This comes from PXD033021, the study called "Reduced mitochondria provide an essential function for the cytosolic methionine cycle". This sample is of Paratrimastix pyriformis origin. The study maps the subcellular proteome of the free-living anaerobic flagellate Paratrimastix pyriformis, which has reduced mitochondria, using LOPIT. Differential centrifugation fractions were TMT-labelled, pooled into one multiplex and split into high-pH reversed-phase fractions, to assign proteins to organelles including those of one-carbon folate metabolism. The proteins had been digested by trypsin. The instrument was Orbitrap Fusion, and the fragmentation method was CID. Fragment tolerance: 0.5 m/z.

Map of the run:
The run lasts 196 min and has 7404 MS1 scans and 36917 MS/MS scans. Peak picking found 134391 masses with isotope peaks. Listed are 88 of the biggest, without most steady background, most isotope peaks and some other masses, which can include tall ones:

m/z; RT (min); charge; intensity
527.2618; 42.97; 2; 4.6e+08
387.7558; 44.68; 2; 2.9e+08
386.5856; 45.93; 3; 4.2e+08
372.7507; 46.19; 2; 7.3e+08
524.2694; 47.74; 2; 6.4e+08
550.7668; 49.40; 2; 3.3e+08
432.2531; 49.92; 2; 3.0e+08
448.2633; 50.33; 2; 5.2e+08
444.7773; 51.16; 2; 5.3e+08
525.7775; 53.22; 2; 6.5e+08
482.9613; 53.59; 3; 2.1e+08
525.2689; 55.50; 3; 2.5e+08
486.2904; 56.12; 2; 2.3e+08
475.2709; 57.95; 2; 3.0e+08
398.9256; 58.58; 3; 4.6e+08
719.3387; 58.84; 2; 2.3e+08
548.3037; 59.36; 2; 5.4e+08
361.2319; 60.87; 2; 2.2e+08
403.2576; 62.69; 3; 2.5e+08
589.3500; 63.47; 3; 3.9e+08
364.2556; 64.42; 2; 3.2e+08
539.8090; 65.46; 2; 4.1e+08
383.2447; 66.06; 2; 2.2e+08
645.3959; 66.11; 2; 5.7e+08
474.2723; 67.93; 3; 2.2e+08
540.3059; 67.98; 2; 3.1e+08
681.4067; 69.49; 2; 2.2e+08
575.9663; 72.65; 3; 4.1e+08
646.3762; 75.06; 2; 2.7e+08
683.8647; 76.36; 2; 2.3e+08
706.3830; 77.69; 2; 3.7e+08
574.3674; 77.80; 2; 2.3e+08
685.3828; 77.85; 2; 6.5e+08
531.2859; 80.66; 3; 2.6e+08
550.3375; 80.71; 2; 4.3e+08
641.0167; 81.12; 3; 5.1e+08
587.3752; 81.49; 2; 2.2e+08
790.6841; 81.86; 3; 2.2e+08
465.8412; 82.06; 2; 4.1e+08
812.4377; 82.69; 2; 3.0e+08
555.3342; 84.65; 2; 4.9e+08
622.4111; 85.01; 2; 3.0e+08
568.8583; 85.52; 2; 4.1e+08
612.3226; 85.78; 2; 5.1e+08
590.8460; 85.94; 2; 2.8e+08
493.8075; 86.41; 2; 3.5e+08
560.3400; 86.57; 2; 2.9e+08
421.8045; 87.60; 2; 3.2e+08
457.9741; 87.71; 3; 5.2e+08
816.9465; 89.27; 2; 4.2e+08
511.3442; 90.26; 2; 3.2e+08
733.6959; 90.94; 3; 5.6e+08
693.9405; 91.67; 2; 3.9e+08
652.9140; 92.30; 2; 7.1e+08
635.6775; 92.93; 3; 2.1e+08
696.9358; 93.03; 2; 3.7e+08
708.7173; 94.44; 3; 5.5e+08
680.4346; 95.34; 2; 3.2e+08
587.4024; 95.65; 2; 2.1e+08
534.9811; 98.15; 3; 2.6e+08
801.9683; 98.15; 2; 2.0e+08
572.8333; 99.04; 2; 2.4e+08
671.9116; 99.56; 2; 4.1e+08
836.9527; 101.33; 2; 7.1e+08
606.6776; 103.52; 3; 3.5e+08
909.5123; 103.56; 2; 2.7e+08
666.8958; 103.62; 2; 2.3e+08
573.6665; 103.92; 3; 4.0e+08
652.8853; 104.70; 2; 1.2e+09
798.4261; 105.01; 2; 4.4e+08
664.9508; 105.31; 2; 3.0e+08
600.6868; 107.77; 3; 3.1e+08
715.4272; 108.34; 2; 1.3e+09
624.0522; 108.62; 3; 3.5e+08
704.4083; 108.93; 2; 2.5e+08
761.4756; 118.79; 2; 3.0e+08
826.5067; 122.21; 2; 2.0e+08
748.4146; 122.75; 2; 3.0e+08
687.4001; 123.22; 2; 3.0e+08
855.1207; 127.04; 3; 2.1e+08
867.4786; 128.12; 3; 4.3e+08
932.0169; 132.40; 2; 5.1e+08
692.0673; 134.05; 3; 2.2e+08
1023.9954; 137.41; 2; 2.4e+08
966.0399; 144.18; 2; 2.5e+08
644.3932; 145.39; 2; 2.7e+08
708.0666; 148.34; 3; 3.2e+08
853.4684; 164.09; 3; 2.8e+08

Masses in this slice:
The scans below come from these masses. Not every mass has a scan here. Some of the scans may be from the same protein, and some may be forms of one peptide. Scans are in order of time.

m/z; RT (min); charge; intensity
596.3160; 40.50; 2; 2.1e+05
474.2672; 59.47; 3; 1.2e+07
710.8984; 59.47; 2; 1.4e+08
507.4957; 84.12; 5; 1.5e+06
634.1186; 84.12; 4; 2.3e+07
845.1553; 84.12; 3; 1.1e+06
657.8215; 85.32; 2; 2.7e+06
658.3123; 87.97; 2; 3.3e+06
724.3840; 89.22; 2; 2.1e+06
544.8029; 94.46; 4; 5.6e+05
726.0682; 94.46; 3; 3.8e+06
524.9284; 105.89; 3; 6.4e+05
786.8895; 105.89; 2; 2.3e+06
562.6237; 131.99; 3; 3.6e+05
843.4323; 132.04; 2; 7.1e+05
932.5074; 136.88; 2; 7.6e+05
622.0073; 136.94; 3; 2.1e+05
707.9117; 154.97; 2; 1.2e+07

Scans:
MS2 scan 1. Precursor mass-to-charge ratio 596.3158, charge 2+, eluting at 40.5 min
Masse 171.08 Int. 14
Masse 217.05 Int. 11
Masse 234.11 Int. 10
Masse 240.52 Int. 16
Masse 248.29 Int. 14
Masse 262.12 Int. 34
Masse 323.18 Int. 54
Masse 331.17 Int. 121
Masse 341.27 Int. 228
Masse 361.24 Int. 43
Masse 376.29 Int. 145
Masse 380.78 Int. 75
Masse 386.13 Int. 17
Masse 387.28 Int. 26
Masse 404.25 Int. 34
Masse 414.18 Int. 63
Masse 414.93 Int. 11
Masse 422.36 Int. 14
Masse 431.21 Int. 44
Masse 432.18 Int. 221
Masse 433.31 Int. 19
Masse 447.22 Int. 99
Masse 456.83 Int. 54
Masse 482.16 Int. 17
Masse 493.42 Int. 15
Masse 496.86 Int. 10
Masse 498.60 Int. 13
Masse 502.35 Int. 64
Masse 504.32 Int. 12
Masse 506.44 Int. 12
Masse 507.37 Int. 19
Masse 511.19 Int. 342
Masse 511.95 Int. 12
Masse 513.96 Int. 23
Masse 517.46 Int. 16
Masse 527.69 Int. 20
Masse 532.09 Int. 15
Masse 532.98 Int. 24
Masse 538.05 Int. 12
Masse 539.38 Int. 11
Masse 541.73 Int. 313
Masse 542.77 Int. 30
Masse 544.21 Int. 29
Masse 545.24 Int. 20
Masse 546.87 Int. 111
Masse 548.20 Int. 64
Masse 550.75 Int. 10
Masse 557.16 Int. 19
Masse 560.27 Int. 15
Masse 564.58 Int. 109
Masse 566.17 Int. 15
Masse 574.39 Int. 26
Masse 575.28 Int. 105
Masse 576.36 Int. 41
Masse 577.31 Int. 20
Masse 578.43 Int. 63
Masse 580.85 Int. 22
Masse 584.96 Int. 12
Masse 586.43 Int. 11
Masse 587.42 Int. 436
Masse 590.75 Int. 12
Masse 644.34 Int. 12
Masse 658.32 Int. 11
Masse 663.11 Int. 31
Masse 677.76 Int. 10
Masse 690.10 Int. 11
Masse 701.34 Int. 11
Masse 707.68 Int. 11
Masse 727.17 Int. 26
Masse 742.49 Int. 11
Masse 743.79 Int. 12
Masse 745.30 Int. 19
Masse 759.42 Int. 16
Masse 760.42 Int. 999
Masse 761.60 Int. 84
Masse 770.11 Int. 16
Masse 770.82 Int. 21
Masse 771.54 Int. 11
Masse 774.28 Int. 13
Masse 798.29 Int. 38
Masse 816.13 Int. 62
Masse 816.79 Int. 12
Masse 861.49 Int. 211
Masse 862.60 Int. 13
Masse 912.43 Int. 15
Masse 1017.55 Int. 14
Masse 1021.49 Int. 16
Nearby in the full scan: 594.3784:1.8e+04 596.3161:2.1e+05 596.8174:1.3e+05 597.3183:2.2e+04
Assigned peaks:
mz,ion
376.29,y1
447.22,y2
548.20,y3
760.42,y5
380.78,y5++
861.49,y6
431.21,y6++
546.87,y8++
331.17,b3
432.18,b4
414.18,b4-H2O
798.29,b8-H2O
404.25,a4
511.19,b5-H2O or y7++
587.42,precursor-H2O++
433.31,b4 13C
761.60,y5 13C
862.60,y6 13C
Top candidate: VAC[+57.0215]TPDTAK[+229.1629]
Est. probability: 99%
Protein: NAD(P) transhydrogenase, mitochondrial (PAPYR_8461, B0F474)

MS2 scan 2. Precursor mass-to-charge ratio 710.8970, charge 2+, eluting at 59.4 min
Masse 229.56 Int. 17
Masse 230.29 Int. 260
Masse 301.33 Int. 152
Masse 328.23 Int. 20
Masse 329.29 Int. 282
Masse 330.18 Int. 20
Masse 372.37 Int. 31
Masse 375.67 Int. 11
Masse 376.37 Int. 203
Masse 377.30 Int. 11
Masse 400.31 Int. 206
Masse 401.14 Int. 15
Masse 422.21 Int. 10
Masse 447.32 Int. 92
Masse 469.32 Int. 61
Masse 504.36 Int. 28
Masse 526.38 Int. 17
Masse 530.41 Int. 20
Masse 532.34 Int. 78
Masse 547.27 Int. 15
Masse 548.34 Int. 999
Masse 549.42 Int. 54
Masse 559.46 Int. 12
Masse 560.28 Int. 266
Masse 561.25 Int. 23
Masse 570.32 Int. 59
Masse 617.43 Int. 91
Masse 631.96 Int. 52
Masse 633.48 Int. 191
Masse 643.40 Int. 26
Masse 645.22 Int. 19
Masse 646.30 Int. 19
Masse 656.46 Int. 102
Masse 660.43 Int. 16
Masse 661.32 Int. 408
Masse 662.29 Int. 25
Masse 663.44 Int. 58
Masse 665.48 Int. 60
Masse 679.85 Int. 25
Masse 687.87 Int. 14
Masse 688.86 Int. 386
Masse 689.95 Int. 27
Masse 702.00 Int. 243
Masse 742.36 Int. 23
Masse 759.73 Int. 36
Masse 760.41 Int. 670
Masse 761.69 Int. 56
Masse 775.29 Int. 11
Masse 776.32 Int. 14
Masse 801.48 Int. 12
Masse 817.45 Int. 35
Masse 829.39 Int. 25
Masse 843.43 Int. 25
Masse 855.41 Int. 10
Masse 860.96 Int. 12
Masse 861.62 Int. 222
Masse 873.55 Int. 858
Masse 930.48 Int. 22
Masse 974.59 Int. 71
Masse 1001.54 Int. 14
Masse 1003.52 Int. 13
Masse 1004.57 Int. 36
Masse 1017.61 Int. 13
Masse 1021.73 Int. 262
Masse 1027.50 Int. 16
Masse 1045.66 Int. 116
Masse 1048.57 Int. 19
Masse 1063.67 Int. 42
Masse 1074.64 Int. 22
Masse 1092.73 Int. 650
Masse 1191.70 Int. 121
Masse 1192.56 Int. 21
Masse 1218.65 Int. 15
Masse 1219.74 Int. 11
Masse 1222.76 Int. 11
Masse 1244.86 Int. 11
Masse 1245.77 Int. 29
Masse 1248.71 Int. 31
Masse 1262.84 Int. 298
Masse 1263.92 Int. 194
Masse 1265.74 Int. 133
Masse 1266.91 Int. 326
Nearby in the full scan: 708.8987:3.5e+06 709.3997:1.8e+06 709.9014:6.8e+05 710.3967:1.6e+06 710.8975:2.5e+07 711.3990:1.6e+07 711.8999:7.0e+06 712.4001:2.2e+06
Compared with scan 1, the neutral mass is about 229.16 Da heavier. The peaks in common include scan 1's y1, y2, y3, y5 and y6. Moved by the same mass: that scan's b3 to 560.28, b4 to 661.32.
Assigned peaks:
mz,ion
376.37,y1
447.32,y2
548.34,y3
663.44,y4
760.41,y5
861.62,y6
1021.73,y7
1092.73,y8
329.29,b1
400.31,b2
560.28,b3
661.32,b4
873.55,b6
974.59,b7
1045.66,b8
530.41,y3-H2O
742.36,y5-H2O
843.43,y6-H2O
1004.57,y7-NH3
1074.64,y8-H2O
643.40,b4-H2O
301.33,a1
372.37,a2
532.34,a3
633.48,a4
702.00,precursor-H2O++
377.30,y1 13C
401.14,b2 13C
549.42,y3 13C
561.25,b3 13C
662.29,b4 13C
Top candidate: [+229.1629]-VAC[+57.0215]TPDTAK[+229.1629]
Est. probability: 99%
Protein: NAD(P) transhydrogenase, mitochondrial (PAPYR_8461, B0F474)

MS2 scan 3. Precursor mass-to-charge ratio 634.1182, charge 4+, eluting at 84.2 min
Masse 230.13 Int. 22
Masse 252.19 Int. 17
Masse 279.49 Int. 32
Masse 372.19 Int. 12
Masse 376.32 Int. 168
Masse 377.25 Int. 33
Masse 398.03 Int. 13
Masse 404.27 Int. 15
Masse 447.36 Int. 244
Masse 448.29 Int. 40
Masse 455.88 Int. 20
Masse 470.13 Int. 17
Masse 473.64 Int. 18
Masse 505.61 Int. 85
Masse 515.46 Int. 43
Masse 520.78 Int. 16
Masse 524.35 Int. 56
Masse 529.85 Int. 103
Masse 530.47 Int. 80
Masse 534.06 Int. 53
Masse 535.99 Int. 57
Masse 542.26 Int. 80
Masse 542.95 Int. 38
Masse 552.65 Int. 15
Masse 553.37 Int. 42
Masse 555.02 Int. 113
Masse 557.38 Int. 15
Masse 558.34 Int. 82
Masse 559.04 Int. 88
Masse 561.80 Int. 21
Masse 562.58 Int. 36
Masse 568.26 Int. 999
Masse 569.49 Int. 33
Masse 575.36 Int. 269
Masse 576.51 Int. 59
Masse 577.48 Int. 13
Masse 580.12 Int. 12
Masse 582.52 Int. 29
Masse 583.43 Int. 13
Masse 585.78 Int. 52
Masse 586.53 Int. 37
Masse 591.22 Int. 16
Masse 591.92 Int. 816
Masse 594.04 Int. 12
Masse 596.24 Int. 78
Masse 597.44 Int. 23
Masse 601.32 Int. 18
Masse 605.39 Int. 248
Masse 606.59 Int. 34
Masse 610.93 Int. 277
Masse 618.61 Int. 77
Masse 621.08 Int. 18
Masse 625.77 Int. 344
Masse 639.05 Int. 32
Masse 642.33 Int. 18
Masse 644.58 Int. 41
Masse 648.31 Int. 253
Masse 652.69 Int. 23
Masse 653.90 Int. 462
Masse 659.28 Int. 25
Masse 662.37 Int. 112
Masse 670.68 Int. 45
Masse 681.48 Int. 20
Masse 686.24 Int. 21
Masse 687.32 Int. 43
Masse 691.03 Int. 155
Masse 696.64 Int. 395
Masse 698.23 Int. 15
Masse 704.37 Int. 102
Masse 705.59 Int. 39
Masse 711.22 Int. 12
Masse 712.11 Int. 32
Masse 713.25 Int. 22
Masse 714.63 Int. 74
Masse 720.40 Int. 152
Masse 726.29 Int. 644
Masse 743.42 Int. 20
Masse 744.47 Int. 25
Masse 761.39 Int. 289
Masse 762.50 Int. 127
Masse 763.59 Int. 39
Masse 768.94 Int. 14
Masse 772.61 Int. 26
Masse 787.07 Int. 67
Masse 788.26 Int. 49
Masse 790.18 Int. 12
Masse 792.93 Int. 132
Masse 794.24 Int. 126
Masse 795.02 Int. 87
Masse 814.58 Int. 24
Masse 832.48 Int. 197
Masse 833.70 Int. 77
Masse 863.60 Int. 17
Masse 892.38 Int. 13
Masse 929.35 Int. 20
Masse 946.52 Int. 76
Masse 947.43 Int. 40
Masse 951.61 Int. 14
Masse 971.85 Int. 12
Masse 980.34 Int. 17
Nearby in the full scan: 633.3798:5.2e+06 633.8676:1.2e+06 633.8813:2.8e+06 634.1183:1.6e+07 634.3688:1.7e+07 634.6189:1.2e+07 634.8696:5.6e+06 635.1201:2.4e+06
Assigned peaks:
mz,ion
376.32,y1
447.36,y2
575.36,y3
704.37,y4
761.39,y5
832.48,y6
946.52,y7
542.26,y8++
505.61,b5++
555.02,b6++
605.39,b7++
662.37,b8++
726.29,b9++
568.26,b11+++
591.92,b12+++
610.93,b13+++
696.64,b15+++
720.40,b16+++
558.34,y3-NH3
653.90,b14+++ or y10-H2O++
377.25,y1 13C
448.29,y2 13C
576.51,y3 13C
762.50,y5 13C
947.43,y7 13C
Top candidate: [+229.1629]-K[+229.1629]FGFAVTIQHNAGEQAK[+229.1629]
Est. probability: 99%
Protein: NAD(P) transhydrogenase, mitochondrial (PAPYR_8461, B0F474)

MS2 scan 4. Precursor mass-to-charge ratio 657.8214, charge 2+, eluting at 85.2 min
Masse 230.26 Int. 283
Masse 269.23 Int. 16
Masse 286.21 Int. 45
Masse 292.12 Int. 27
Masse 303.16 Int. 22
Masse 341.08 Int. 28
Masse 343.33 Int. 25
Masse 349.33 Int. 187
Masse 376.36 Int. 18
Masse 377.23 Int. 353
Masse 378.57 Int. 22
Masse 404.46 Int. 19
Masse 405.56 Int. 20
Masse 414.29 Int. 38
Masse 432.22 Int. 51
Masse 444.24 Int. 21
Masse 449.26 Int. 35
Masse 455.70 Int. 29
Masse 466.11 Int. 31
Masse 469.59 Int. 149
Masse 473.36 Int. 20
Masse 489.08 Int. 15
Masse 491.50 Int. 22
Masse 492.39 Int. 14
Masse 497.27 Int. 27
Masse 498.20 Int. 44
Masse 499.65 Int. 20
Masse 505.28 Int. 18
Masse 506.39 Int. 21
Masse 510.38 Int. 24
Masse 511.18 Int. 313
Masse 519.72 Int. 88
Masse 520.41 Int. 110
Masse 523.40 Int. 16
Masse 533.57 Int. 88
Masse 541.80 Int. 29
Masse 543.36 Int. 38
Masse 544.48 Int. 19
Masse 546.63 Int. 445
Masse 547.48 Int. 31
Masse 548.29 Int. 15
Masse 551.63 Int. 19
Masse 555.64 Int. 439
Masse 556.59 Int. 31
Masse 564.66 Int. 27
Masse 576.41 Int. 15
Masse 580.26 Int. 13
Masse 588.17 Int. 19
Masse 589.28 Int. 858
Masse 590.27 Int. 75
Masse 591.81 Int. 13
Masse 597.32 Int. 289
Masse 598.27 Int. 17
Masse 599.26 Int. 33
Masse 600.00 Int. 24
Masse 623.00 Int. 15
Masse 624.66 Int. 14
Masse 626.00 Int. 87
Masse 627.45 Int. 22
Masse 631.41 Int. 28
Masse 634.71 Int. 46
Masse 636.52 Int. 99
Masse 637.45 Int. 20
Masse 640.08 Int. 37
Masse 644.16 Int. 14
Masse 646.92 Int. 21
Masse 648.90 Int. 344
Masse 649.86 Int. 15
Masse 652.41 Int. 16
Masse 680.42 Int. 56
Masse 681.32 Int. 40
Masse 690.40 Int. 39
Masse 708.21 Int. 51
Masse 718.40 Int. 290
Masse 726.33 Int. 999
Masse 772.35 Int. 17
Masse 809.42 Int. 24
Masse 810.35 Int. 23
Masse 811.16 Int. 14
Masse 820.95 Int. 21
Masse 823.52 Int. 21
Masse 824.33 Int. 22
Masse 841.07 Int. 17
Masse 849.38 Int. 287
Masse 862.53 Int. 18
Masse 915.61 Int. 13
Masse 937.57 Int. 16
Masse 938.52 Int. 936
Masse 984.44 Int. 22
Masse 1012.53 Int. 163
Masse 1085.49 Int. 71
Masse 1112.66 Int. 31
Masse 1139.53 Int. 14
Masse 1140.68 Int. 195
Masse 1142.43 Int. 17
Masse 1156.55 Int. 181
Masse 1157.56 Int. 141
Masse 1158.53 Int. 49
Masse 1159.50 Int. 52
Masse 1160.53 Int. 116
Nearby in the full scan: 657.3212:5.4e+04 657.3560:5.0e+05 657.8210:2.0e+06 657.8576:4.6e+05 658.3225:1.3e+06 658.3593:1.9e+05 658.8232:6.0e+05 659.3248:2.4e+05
Assigned peaks:
mz,ion
303.16,y2
597.32,y4
726.33,y5
938.52,y7
469.59,y7++
377.23,b1
589.28,b3
718.40,b4
849.38,b5
1012.53,b6
1140.68,b7
286.21,y2-NH3
449.26,y3-NH3
824.33,y6-NH3
349.33,a1
690.40,a4
648.90,precursor-H2O++
590.27,b3 13C
598.27,y4 13C
Top candidate: [+229.1629]-FPDEMYQR
Est. probability: 99%
Protein: NAD(P) transhydrogenase, mitochondrial (PAPYR_8461, B0F474)

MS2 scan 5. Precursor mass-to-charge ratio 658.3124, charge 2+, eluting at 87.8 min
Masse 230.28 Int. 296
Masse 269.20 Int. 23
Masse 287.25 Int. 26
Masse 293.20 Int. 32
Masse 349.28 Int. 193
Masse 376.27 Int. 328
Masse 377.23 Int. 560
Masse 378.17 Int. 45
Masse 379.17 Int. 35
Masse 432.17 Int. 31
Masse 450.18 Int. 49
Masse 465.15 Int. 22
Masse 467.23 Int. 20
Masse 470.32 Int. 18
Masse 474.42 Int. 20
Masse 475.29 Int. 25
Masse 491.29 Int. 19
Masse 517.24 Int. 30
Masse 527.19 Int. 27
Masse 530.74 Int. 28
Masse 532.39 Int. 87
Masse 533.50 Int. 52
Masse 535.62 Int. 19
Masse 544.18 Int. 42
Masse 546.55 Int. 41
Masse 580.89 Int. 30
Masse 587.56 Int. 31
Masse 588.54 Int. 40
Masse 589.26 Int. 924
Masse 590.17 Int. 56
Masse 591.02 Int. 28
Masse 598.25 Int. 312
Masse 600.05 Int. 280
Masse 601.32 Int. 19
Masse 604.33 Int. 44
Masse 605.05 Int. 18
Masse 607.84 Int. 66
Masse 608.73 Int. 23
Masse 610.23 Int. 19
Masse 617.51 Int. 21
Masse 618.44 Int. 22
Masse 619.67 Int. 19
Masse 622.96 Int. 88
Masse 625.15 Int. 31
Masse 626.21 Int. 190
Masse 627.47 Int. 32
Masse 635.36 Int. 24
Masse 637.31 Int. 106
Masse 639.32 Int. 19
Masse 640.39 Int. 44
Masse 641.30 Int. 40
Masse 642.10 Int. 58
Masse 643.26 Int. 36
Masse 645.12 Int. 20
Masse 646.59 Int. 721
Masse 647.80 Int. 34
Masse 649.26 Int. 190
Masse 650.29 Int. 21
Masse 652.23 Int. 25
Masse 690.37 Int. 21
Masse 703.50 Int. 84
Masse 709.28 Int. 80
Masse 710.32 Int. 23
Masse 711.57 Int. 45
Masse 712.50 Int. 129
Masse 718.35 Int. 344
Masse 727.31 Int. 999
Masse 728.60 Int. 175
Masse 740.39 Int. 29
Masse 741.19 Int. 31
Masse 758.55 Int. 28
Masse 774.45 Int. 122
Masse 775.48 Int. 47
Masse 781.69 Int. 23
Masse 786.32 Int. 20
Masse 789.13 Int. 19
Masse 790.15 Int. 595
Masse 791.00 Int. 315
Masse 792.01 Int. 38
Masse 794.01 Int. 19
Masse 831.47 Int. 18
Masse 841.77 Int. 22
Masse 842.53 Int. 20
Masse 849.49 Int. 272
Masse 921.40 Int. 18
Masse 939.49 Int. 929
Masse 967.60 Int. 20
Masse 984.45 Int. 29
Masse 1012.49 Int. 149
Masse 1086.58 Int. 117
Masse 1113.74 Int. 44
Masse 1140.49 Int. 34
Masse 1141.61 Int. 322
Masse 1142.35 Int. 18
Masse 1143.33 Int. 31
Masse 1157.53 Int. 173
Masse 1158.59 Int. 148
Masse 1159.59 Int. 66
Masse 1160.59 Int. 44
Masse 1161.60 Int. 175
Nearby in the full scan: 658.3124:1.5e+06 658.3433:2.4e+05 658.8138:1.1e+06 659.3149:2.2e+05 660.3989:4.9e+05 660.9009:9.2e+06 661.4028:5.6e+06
Compared with scan 4, the neutral mass is about 0.98 Da heavier. The peaks in common include scan 4's b1, b3, b4, b5 and b6.
Assigned peaks:
mz,ion
467.23,y3
598.25,y4
727.31,y5
939.49,y7
377.23,b1
474.42,b2
589.26,b3
718.35,b4
849.49,b5
1012.49,b6
1141.61,b7
450.18,y3-NH3
709.28,y5-H2O
921.40,y7-H2O
349.28,a1
690.37,a4
984.45,a6
649.26,precursor-H2O++
378.17,b1 13C
590.17,b3 13C
Top candidate: [+229.1629]-FPDEMYQ[+0.9840]R
Est. probability: 99%
Protein: NAD(P) transhydrogenase, mitochondrial (PAPYR_8461, B0F474)

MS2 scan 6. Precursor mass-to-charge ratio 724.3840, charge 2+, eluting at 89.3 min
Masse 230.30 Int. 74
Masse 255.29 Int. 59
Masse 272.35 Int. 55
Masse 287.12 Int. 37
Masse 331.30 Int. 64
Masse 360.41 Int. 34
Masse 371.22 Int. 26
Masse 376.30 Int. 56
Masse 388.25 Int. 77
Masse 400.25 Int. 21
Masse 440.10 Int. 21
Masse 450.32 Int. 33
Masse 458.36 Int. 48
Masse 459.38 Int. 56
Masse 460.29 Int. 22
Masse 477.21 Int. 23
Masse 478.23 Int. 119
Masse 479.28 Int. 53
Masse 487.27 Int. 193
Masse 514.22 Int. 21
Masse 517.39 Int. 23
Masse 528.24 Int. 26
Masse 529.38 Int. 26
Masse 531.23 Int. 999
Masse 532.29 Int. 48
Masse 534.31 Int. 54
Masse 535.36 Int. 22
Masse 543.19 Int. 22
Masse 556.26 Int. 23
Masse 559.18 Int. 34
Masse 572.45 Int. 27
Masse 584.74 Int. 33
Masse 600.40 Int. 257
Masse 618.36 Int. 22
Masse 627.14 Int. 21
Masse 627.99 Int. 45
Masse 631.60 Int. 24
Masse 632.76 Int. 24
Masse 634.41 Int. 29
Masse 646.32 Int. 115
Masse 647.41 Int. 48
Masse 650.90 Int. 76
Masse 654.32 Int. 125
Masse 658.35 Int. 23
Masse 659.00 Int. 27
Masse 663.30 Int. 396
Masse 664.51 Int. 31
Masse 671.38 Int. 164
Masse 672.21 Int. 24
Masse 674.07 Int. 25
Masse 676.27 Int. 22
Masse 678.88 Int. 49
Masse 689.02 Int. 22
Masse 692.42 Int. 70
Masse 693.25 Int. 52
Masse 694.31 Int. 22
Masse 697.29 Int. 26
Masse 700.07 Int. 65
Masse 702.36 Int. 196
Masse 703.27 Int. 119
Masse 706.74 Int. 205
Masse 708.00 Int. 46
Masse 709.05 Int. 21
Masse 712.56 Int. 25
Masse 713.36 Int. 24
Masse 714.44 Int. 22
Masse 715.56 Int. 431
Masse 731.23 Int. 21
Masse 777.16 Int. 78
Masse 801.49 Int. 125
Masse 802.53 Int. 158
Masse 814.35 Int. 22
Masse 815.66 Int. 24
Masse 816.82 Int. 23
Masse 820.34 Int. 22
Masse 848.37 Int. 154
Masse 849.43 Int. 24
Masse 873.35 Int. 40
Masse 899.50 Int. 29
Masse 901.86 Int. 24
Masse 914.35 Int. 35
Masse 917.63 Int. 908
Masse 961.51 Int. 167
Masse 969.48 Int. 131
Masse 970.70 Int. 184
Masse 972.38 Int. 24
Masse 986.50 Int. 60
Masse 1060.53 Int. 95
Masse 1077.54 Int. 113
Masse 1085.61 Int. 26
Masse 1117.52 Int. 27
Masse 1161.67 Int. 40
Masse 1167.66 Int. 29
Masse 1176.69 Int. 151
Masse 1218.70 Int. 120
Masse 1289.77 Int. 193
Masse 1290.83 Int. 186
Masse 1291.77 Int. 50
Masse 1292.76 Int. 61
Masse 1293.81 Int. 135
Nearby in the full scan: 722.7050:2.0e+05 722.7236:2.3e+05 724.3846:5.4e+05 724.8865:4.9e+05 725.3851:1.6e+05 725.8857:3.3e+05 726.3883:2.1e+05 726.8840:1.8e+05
Assigned peaks:
mz,ion
371.22,y3
531.23,y4
646.32,y5
848.37,y7
961.51,y8
1060.53,y9
1161.67,y10
287.12,b1
388.25,b2
487.27,b3
600.40,b4
671.38,b5
802.53,b6
917.63,b7
1077.54,b8
1176.69,b9
514.22,y4-NH3
899.50,b7-H2O
459.38,a3
572.45,a4
715.56,precursor-H2O++
532.29,y4 13C
647.41,y5 13C
672.21,b5 13C
849.43,y7 13C
Top candidate: [+229.1629]-GTVIAMDC[+57.0215]VPR
Est. probability: 99%
Protein: NAD(P) transhydrogenase, mitochondrial (PAPYR_8461, B0F474)

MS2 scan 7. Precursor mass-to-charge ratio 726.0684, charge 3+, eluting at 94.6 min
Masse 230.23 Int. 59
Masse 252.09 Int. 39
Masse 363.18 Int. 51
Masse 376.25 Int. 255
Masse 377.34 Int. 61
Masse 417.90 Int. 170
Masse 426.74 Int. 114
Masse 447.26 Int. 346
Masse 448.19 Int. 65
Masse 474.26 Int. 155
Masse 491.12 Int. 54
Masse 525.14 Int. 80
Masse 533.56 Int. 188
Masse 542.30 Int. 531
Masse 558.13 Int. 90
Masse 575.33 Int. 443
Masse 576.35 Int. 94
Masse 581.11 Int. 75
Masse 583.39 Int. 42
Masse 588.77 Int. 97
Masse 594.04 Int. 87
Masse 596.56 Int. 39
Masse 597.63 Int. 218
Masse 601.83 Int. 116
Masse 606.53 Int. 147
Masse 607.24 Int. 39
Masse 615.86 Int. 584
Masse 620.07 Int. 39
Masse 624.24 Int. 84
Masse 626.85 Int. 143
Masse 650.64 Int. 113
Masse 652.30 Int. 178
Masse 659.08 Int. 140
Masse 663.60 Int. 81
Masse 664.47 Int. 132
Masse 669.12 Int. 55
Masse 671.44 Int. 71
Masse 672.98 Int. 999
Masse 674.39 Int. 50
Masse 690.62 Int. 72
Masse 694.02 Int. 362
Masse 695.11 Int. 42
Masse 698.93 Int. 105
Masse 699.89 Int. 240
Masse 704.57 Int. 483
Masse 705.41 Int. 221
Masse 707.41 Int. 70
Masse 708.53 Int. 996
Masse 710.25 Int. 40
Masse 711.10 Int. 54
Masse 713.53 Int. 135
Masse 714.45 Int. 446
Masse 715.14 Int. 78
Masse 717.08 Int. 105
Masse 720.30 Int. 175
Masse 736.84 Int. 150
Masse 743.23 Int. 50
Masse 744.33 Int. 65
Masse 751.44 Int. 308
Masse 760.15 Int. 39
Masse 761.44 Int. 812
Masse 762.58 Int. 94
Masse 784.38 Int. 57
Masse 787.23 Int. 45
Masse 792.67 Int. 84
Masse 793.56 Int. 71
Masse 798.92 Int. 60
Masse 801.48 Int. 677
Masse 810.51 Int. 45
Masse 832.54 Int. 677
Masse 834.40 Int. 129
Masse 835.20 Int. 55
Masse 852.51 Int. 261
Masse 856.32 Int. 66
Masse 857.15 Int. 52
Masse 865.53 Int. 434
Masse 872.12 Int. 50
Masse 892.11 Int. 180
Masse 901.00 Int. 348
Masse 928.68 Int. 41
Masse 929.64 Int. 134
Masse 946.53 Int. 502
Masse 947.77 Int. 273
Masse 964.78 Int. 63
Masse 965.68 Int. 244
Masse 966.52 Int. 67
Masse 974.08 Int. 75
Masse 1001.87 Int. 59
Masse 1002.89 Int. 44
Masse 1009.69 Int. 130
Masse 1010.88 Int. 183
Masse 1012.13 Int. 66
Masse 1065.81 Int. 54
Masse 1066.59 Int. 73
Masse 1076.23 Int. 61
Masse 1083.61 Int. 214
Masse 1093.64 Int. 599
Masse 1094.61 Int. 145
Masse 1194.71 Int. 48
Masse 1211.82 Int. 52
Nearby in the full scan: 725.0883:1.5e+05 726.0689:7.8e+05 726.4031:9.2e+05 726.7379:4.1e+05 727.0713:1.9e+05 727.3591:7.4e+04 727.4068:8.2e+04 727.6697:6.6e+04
Against scan 3, this peptide measures about 357.26 Da lighter. The peaks in common include that scan's y1, y2, y3, y4, y5, y6, y7 and y8++.
Assigned peaks:
mz,ion
376.25,y1
447.26,y2
575.33,y3
704.57,y4
761.44,y5
832.54,y6
946.53,y7
1083.61,y8
542.30,y8++
606.53,y9++
713.53,y11++
872.12,y14++
652.30,b4
751.44,b5
852.51,b6
965.68,b7
1093.64,b8
615.86,b9++
672.98,b10++
708.53,b11++
736.84,b12++
801.48,b13++
865.53,b14++
1066.59,y8-NH3
834.40,b6-H2O
792.67,b13-H2O++
720.30,precursor-H2O+++
448.19,y2 13C
576.35,y3 13C
705.41,y4 13C
762.58,y5 13C
835.20,b6-H2O 13C
966.52,b7 13C
1094.61,b8 13C
Top candidate: [+229.1629]-FGFAVTIQHNAGEQAK[+229.1629]
Est. probability: 99%
Protein: NAD(P) transhydrogenase, mitochondrial (PAPYR_8461, B0F474)

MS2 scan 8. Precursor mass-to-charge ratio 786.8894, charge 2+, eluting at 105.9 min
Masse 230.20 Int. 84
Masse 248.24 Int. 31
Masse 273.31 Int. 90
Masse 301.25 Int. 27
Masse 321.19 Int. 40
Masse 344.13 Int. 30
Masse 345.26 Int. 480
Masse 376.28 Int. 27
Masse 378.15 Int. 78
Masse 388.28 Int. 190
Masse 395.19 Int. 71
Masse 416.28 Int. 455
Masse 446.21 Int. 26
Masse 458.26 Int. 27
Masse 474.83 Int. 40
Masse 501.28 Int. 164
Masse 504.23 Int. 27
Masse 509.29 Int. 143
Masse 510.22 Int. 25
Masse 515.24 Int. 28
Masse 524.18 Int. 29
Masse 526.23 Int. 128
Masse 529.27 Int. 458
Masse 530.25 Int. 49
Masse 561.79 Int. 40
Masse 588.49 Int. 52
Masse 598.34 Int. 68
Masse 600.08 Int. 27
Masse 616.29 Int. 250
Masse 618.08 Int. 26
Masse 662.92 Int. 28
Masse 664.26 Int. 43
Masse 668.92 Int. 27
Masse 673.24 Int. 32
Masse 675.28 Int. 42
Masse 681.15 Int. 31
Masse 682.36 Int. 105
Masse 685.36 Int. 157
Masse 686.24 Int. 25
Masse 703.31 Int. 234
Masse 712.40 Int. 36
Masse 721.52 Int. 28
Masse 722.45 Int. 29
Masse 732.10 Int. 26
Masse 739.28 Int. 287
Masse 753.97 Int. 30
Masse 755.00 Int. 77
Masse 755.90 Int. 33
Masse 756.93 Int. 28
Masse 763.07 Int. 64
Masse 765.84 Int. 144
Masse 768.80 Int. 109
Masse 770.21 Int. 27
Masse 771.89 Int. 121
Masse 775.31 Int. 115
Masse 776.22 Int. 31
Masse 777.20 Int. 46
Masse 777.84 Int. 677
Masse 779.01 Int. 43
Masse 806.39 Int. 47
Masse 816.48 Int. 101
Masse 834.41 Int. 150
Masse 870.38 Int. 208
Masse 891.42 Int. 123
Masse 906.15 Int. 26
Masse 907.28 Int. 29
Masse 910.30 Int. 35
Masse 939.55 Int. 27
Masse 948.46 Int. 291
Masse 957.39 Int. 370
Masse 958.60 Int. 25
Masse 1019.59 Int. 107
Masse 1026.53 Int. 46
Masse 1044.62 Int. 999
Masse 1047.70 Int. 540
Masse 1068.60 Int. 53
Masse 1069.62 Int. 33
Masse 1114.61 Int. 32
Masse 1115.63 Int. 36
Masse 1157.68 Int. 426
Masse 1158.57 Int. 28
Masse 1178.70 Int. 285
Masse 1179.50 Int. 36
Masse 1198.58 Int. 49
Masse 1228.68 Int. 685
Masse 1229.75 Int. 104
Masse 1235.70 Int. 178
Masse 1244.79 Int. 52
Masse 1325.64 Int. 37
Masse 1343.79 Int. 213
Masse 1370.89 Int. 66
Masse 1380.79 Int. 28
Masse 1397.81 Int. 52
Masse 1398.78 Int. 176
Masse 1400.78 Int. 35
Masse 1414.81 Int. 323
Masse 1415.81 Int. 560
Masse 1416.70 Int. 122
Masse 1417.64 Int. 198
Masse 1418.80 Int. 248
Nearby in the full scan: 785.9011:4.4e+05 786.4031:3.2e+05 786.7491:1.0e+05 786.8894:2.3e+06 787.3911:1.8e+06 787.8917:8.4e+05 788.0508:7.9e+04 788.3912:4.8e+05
Assigned peaks:
mz,ion
395.19,y3
526.23,y4
682.36,y6
739.28,y7
870.38,y8
957.39,y9
1044.62,y10
1157.68,y11
1228.68,y12
345.26,b1
416.28,b2
529.27,b3
616.29,b4
703.31,b5
834.41,b6
891.42,b7
948.46,b8
1047.70,b9
1178.70,b10
1235.70,b11
1398.78,b12
321.19,y2-NH3
378.15,y3-NH3
509.29,y4-NH3
722.45,y7-NH3
939.55,y9-H2O
1026.53,y10-H2O
598.34,b4-H2O
685.36,b5-H2O
816.48,b6-H2O
1380.79,b12-H2O
388.28,a2
501.28,a3
588.49,a4
1019.59,a9
777.84,precursor-H2O++
510.22,y4-NH3 13C
530.25,b3 13C
686.24,b5-H2O 13C
1158.57,y11 13C
1179.50,b10 13C
1229.75,y12 13C
Top candidate: [+229.1629]-DALSSMGGVMGYR
Est. probability: 99%
Protein: NAD(P) transhydrogenase, mitochondrial (PAPYR_8461, B0F474)

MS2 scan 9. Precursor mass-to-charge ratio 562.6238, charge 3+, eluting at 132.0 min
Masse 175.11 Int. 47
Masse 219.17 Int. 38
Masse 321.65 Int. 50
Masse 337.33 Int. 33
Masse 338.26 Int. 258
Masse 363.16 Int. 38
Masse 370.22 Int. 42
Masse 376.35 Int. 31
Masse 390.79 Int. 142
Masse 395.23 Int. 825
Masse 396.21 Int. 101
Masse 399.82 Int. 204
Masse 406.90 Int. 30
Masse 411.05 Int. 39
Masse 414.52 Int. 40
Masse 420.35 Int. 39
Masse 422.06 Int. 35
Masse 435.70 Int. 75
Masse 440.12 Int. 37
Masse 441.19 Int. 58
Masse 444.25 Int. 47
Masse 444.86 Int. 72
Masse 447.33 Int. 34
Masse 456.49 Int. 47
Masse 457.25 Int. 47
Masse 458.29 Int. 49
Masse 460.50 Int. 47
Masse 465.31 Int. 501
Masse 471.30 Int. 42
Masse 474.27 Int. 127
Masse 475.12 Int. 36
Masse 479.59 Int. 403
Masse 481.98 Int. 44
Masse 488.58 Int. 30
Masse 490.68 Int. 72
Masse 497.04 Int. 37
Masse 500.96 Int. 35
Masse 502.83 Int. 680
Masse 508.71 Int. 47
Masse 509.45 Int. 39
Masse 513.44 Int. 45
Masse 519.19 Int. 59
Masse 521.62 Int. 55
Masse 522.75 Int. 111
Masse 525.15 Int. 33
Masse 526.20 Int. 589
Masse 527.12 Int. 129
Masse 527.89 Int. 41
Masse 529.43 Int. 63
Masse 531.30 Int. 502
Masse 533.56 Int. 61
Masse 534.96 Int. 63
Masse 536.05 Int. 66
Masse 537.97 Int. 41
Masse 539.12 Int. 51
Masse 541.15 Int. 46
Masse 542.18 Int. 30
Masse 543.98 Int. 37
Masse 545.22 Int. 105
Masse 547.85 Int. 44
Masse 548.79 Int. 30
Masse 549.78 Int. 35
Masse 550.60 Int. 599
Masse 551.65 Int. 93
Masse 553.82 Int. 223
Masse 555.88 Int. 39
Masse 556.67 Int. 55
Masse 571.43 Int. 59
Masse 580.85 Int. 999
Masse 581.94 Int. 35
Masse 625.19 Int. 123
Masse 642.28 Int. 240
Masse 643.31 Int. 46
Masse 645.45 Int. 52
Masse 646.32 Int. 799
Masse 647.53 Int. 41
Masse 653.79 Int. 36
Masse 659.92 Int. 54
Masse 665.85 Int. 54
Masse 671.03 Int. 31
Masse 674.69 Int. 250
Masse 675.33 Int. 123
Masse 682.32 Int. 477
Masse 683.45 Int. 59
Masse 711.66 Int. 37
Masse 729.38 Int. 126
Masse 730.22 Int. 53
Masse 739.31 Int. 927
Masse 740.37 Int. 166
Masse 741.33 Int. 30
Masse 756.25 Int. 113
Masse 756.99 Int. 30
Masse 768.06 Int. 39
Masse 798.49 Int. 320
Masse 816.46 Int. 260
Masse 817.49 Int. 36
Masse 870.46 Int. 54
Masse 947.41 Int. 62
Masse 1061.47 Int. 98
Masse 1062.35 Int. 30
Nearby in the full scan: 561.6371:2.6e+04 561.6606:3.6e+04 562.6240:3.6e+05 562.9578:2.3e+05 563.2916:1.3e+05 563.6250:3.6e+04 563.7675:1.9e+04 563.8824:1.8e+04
Against scan 8, the neutral mass is about 113.09 Da heavier. Recurring here: that scan's y3, y4, y6 and y7. Moved by the same mass: scan 8's b1 to 458.29 (b2 here), b3 to 642.28 (b4 here), b4 to 729.38 (b5 here), b5 to 816.46 (b6 here), b6 to 947.41 (b7 here).
Assigned peaks:
mz,ion
175.11,y1
338.26,y2
395.23,y3
526.20,y4
625.19,y5
682.32,y6
739.31,y7
370.22,y7++
435.70,y8++
479.59,y9++
458.29,b2
642.28,b4
729.38,b5
816.46,b6
947.41,b7
474.27,b7++
502.83,b8++
1061.47,b9
531.30,b9++
580.85,b10++
646.32,b11++
674.69,b12++
756.25,b13++
798.49,b6-H2O
465.31,b7-H2O++
396.21,y3 13C
527.12,y4 13C
643.31,b4 13C
683.45,y6 13C
730.22,b5 13C
740.37,y7 13C
817.49,b6 13C
1062.35,b9 13C
Top candidate: [+229.1629]-LDALSSMGGVMGYR
Est. probability: 99%
Protein: NAD(P) transhydrogenase, mitochondrial (PAPYR_8461, B0F474)

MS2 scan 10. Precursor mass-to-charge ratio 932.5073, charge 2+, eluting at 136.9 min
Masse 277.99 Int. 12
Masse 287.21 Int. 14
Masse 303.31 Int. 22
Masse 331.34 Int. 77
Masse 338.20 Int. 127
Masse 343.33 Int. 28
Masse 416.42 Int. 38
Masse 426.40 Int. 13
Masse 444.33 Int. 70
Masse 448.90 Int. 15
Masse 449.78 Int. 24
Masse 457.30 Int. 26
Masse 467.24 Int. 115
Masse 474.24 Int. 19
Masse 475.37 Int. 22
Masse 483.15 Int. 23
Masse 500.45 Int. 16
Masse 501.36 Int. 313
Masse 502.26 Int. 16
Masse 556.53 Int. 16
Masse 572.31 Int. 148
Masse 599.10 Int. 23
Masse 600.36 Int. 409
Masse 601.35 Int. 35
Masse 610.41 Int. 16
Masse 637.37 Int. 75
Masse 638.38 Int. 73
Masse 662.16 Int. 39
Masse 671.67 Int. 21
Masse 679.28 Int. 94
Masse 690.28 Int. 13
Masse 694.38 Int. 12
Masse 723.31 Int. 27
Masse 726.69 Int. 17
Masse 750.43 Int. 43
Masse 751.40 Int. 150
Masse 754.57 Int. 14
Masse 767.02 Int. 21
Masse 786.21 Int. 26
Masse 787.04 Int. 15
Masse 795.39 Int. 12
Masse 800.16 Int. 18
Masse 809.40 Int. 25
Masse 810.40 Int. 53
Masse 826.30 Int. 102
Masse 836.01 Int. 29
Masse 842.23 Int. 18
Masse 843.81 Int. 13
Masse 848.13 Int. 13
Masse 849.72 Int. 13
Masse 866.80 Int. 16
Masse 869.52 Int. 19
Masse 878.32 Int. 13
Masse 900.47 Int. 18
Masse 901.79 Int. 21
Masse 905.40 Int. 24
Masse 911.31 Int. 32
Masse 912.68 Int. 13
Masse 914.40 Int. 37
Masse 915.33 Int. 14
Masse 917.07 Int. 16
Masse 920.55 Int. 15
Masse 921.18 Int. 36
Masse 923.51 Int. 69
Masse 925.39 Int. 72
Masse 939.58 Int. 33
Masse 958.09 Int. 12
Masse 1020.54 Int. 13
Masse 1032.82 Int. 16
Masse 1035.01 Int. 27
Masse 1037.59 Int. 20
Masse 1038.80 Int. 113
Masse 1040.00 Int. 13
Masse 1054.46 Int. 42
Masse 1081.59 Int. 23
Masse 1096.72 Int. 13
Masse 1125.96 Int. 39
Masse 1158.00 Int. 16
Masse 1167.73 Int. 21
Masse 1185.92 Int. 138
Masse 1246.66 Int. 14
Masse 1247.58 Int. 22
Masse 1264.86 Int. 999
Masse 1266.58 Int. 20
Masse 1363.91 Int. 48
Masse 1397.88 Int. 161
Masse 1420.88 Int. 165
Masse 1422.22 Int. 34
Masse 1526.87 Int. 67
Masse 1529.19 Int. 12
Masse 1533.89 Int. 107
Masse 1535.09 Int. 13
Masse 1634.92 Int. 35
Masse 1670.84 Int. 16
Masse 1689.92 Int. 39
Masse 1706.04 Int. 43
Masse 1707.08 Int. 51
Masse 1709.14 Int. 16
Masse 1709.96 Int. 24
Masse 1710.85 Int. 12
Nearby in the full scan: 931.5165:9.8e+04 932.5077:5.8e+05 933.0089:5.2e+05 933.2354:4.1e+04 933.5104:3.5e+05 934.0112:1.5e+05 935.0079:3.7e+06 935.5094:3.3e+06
Assigned peaks:
mz,ion
338.20,y2
467.24,y3
679.28,y5
826.30,y6
925.39,y7
1054.46,y8
1264.86,y10
1363.91,y11
1420.88,y12
1533.89,y13
331.34,b1
444.33,b2
501.36,b3
600.36,b4
810.40,b6
939.58,b7
1038.80,b8
1185.92,b9
1397.88,b11
1526.87,b12
1689.92,b13
662.16,y5-NH3
809.40,y6-NH3
1037.59,y8-NH3
1247.58,y10-NH3
303.31,a1
416.42,a2
572.31,a4
923.51,precursor-H2O++
502.26,b3 13C
601.35,b4 13C
1040.00,b8 13C
1535.09,y13 13C
Top candidate: [+229.1629]-TIGVPLEVFPN[+0.9840]EYR
Est. probability: 99%
Protein: NAD(P) transhydrogenase, mitochondrial (PAPYR_8461, B0F474)

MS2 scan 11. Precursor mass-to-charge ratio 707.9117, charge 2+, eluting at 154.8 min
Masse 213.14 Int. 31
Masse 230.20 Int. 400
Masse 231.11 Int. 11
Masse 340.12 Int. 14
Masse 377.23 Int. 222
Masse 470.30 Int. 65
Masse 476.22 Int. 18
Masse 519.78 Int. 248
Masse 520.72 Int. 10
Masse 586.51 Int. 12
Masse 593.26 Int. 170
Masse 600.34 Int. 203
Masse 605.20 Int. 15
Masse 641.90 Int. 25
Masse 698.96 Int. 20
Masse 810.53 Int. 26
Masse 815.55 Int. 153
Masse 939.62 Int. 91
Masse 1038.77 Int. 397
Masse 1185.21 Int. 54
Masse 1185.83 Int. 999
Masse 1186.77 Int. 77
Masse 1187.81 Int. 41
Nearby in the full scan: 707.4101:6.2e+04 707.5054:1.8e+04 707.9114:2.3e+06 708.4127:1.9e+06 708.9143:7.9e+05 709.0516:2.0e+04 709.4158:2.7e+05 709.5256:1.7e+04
Compared with scan 10, this peptide measures about 449.19 Da lighter. Shared peaks include scan 10's b4, b6, b7, b8 and b9. Moved by the same mass: that scan's y5 to 230.20 (y2 here), y6 to 377.23 (y3 here), y7 to 476.22 (y4 here), y10 to 815.55 (y7 here).
Assigned peaks:
mz,ion
230.20,y2
377.23,y3
476.22,y4
815.55,y7
600.34,b4
810.53,b6
939.62,b7
1038.77,b8
1185.83,b9
213.14,y2-NH3
698.96,precursor-H2O++
1186.77,b9 13C
Top candidate: [+229.1629]-TIGVPLEVFPN
Est. probability: 99%
Protein: NAD(P) transhydrogenase, mitochondrial (PAPYR_8461, B0F474)

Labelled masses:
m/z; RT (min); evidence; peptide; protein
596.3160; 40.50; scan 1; VAC[+57.0215]TPDTAK[+229.1629]; NAD(P) transhydrogenase, mitochondrial (B0F474)
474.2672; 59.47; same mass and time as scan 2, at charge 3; [+229.1629]-VAC[+57.0215]TPDTAK[+229.1629]; NAD(P) transhydrogenase, mitochondrial (B0F474)
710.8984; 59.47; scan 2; [+229.1629]-VAC[+57.0215]TPDTAK[+229.1629]; NAD(P) transhydrogenase, mitochondrial (B0F474)
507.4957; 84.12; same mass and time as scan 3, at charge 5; [+229.1629]-K[+229.1629]FGFAVTIQHNAGEQAK[+229.1629]; NAD(P) transhydrogenase, mitochondrial (B0F474)
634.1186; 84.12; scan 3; [+229.1629]-K[+229.1629]FGFAVTIQHNAGEQAK[+229.1629]; NAD(P) transhydrogenase, mitochondrial (B0F474)
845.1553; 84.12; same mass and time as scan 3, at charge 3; [+229.1629]-K[+229.1629]FGFAVTIQHNAGEQAK[+229.1629]; NAD(P) transhydrogenase, mitochondrial (B0F474)
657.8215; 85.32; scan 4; [+229.1629]-FPDEMYQR; NAD(P) transhydrogenase, mitochondrial (B0F474)
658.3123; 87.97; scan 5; [+229.1629]-FPDEMYQ[+0.9840]R; NAD(P) transhydrogenase, mitochondrial (B0F474)
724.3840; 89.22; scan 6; [+229.1629]-GTVIAMDC[+57.0215]VPR; NAD(P) transhydrogenase, mitochondrial (B0F474)
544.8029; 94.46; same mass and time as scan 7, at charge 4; [+229.1629]-FGFAVTIQHNAGEQAK[+229.1629]; NAD(P) transhydrogenase, mitochondrial (B0F474)
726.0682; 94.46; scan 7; [+229.1629]-FGFAVTIQHNAGEQAK[+229.1629]; NAD(P) transhydrogenase, mitochondrial (B0F474)
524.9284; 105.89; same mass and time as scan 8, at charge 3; [+229.1629]-DALSSMGGVMGYR; NAD(P) transhydrogenase, mitochondrial (B0F474)
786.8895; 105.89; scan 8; [+229.1629]-DALSSMGGVMGYR; NAD(P) transhydrogenase, mitochondrial (B0F474)
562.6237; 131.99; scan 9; [+229.1629]-LDALSSMGGVMGYR; NAD(P) transhydrogenase, mitochondrial (B0F474)
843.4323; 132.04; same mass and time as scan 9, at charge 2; [+229.1629]-LDALSSMGGVMGYR; NAD(P) transhydrogenase, mitochondrial (B0F474)
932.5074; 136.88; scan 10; [+229.1629]-TIGVPLEVFPN[+0.9840]EYR; NAD(P) transhydrogenase, mitochondrial (B0F474)
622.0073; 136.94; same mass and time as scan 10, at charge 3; [+229.1629]-TIGVPLEVFPN[+0.9840]EYR; NAD(P) transhydrogenase, mitochondrial (B0F474)
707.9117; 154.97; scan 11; [+229.1629]-TIGVPLEVFPN; NAD(P) transhydrogenase, mitochondrial (B0F474)

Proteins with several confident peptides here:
- Scans 1, 2, 3, 4, 5, 6, 7, 8, 9, 10 and 11: 9 peptides of NAD(P) transhydrogenase, mitochondrial (PAPYR_8461, B0F474). These scans cover residues 536-558, 562-586, 651-661 and 668-681 of its 1151 residues.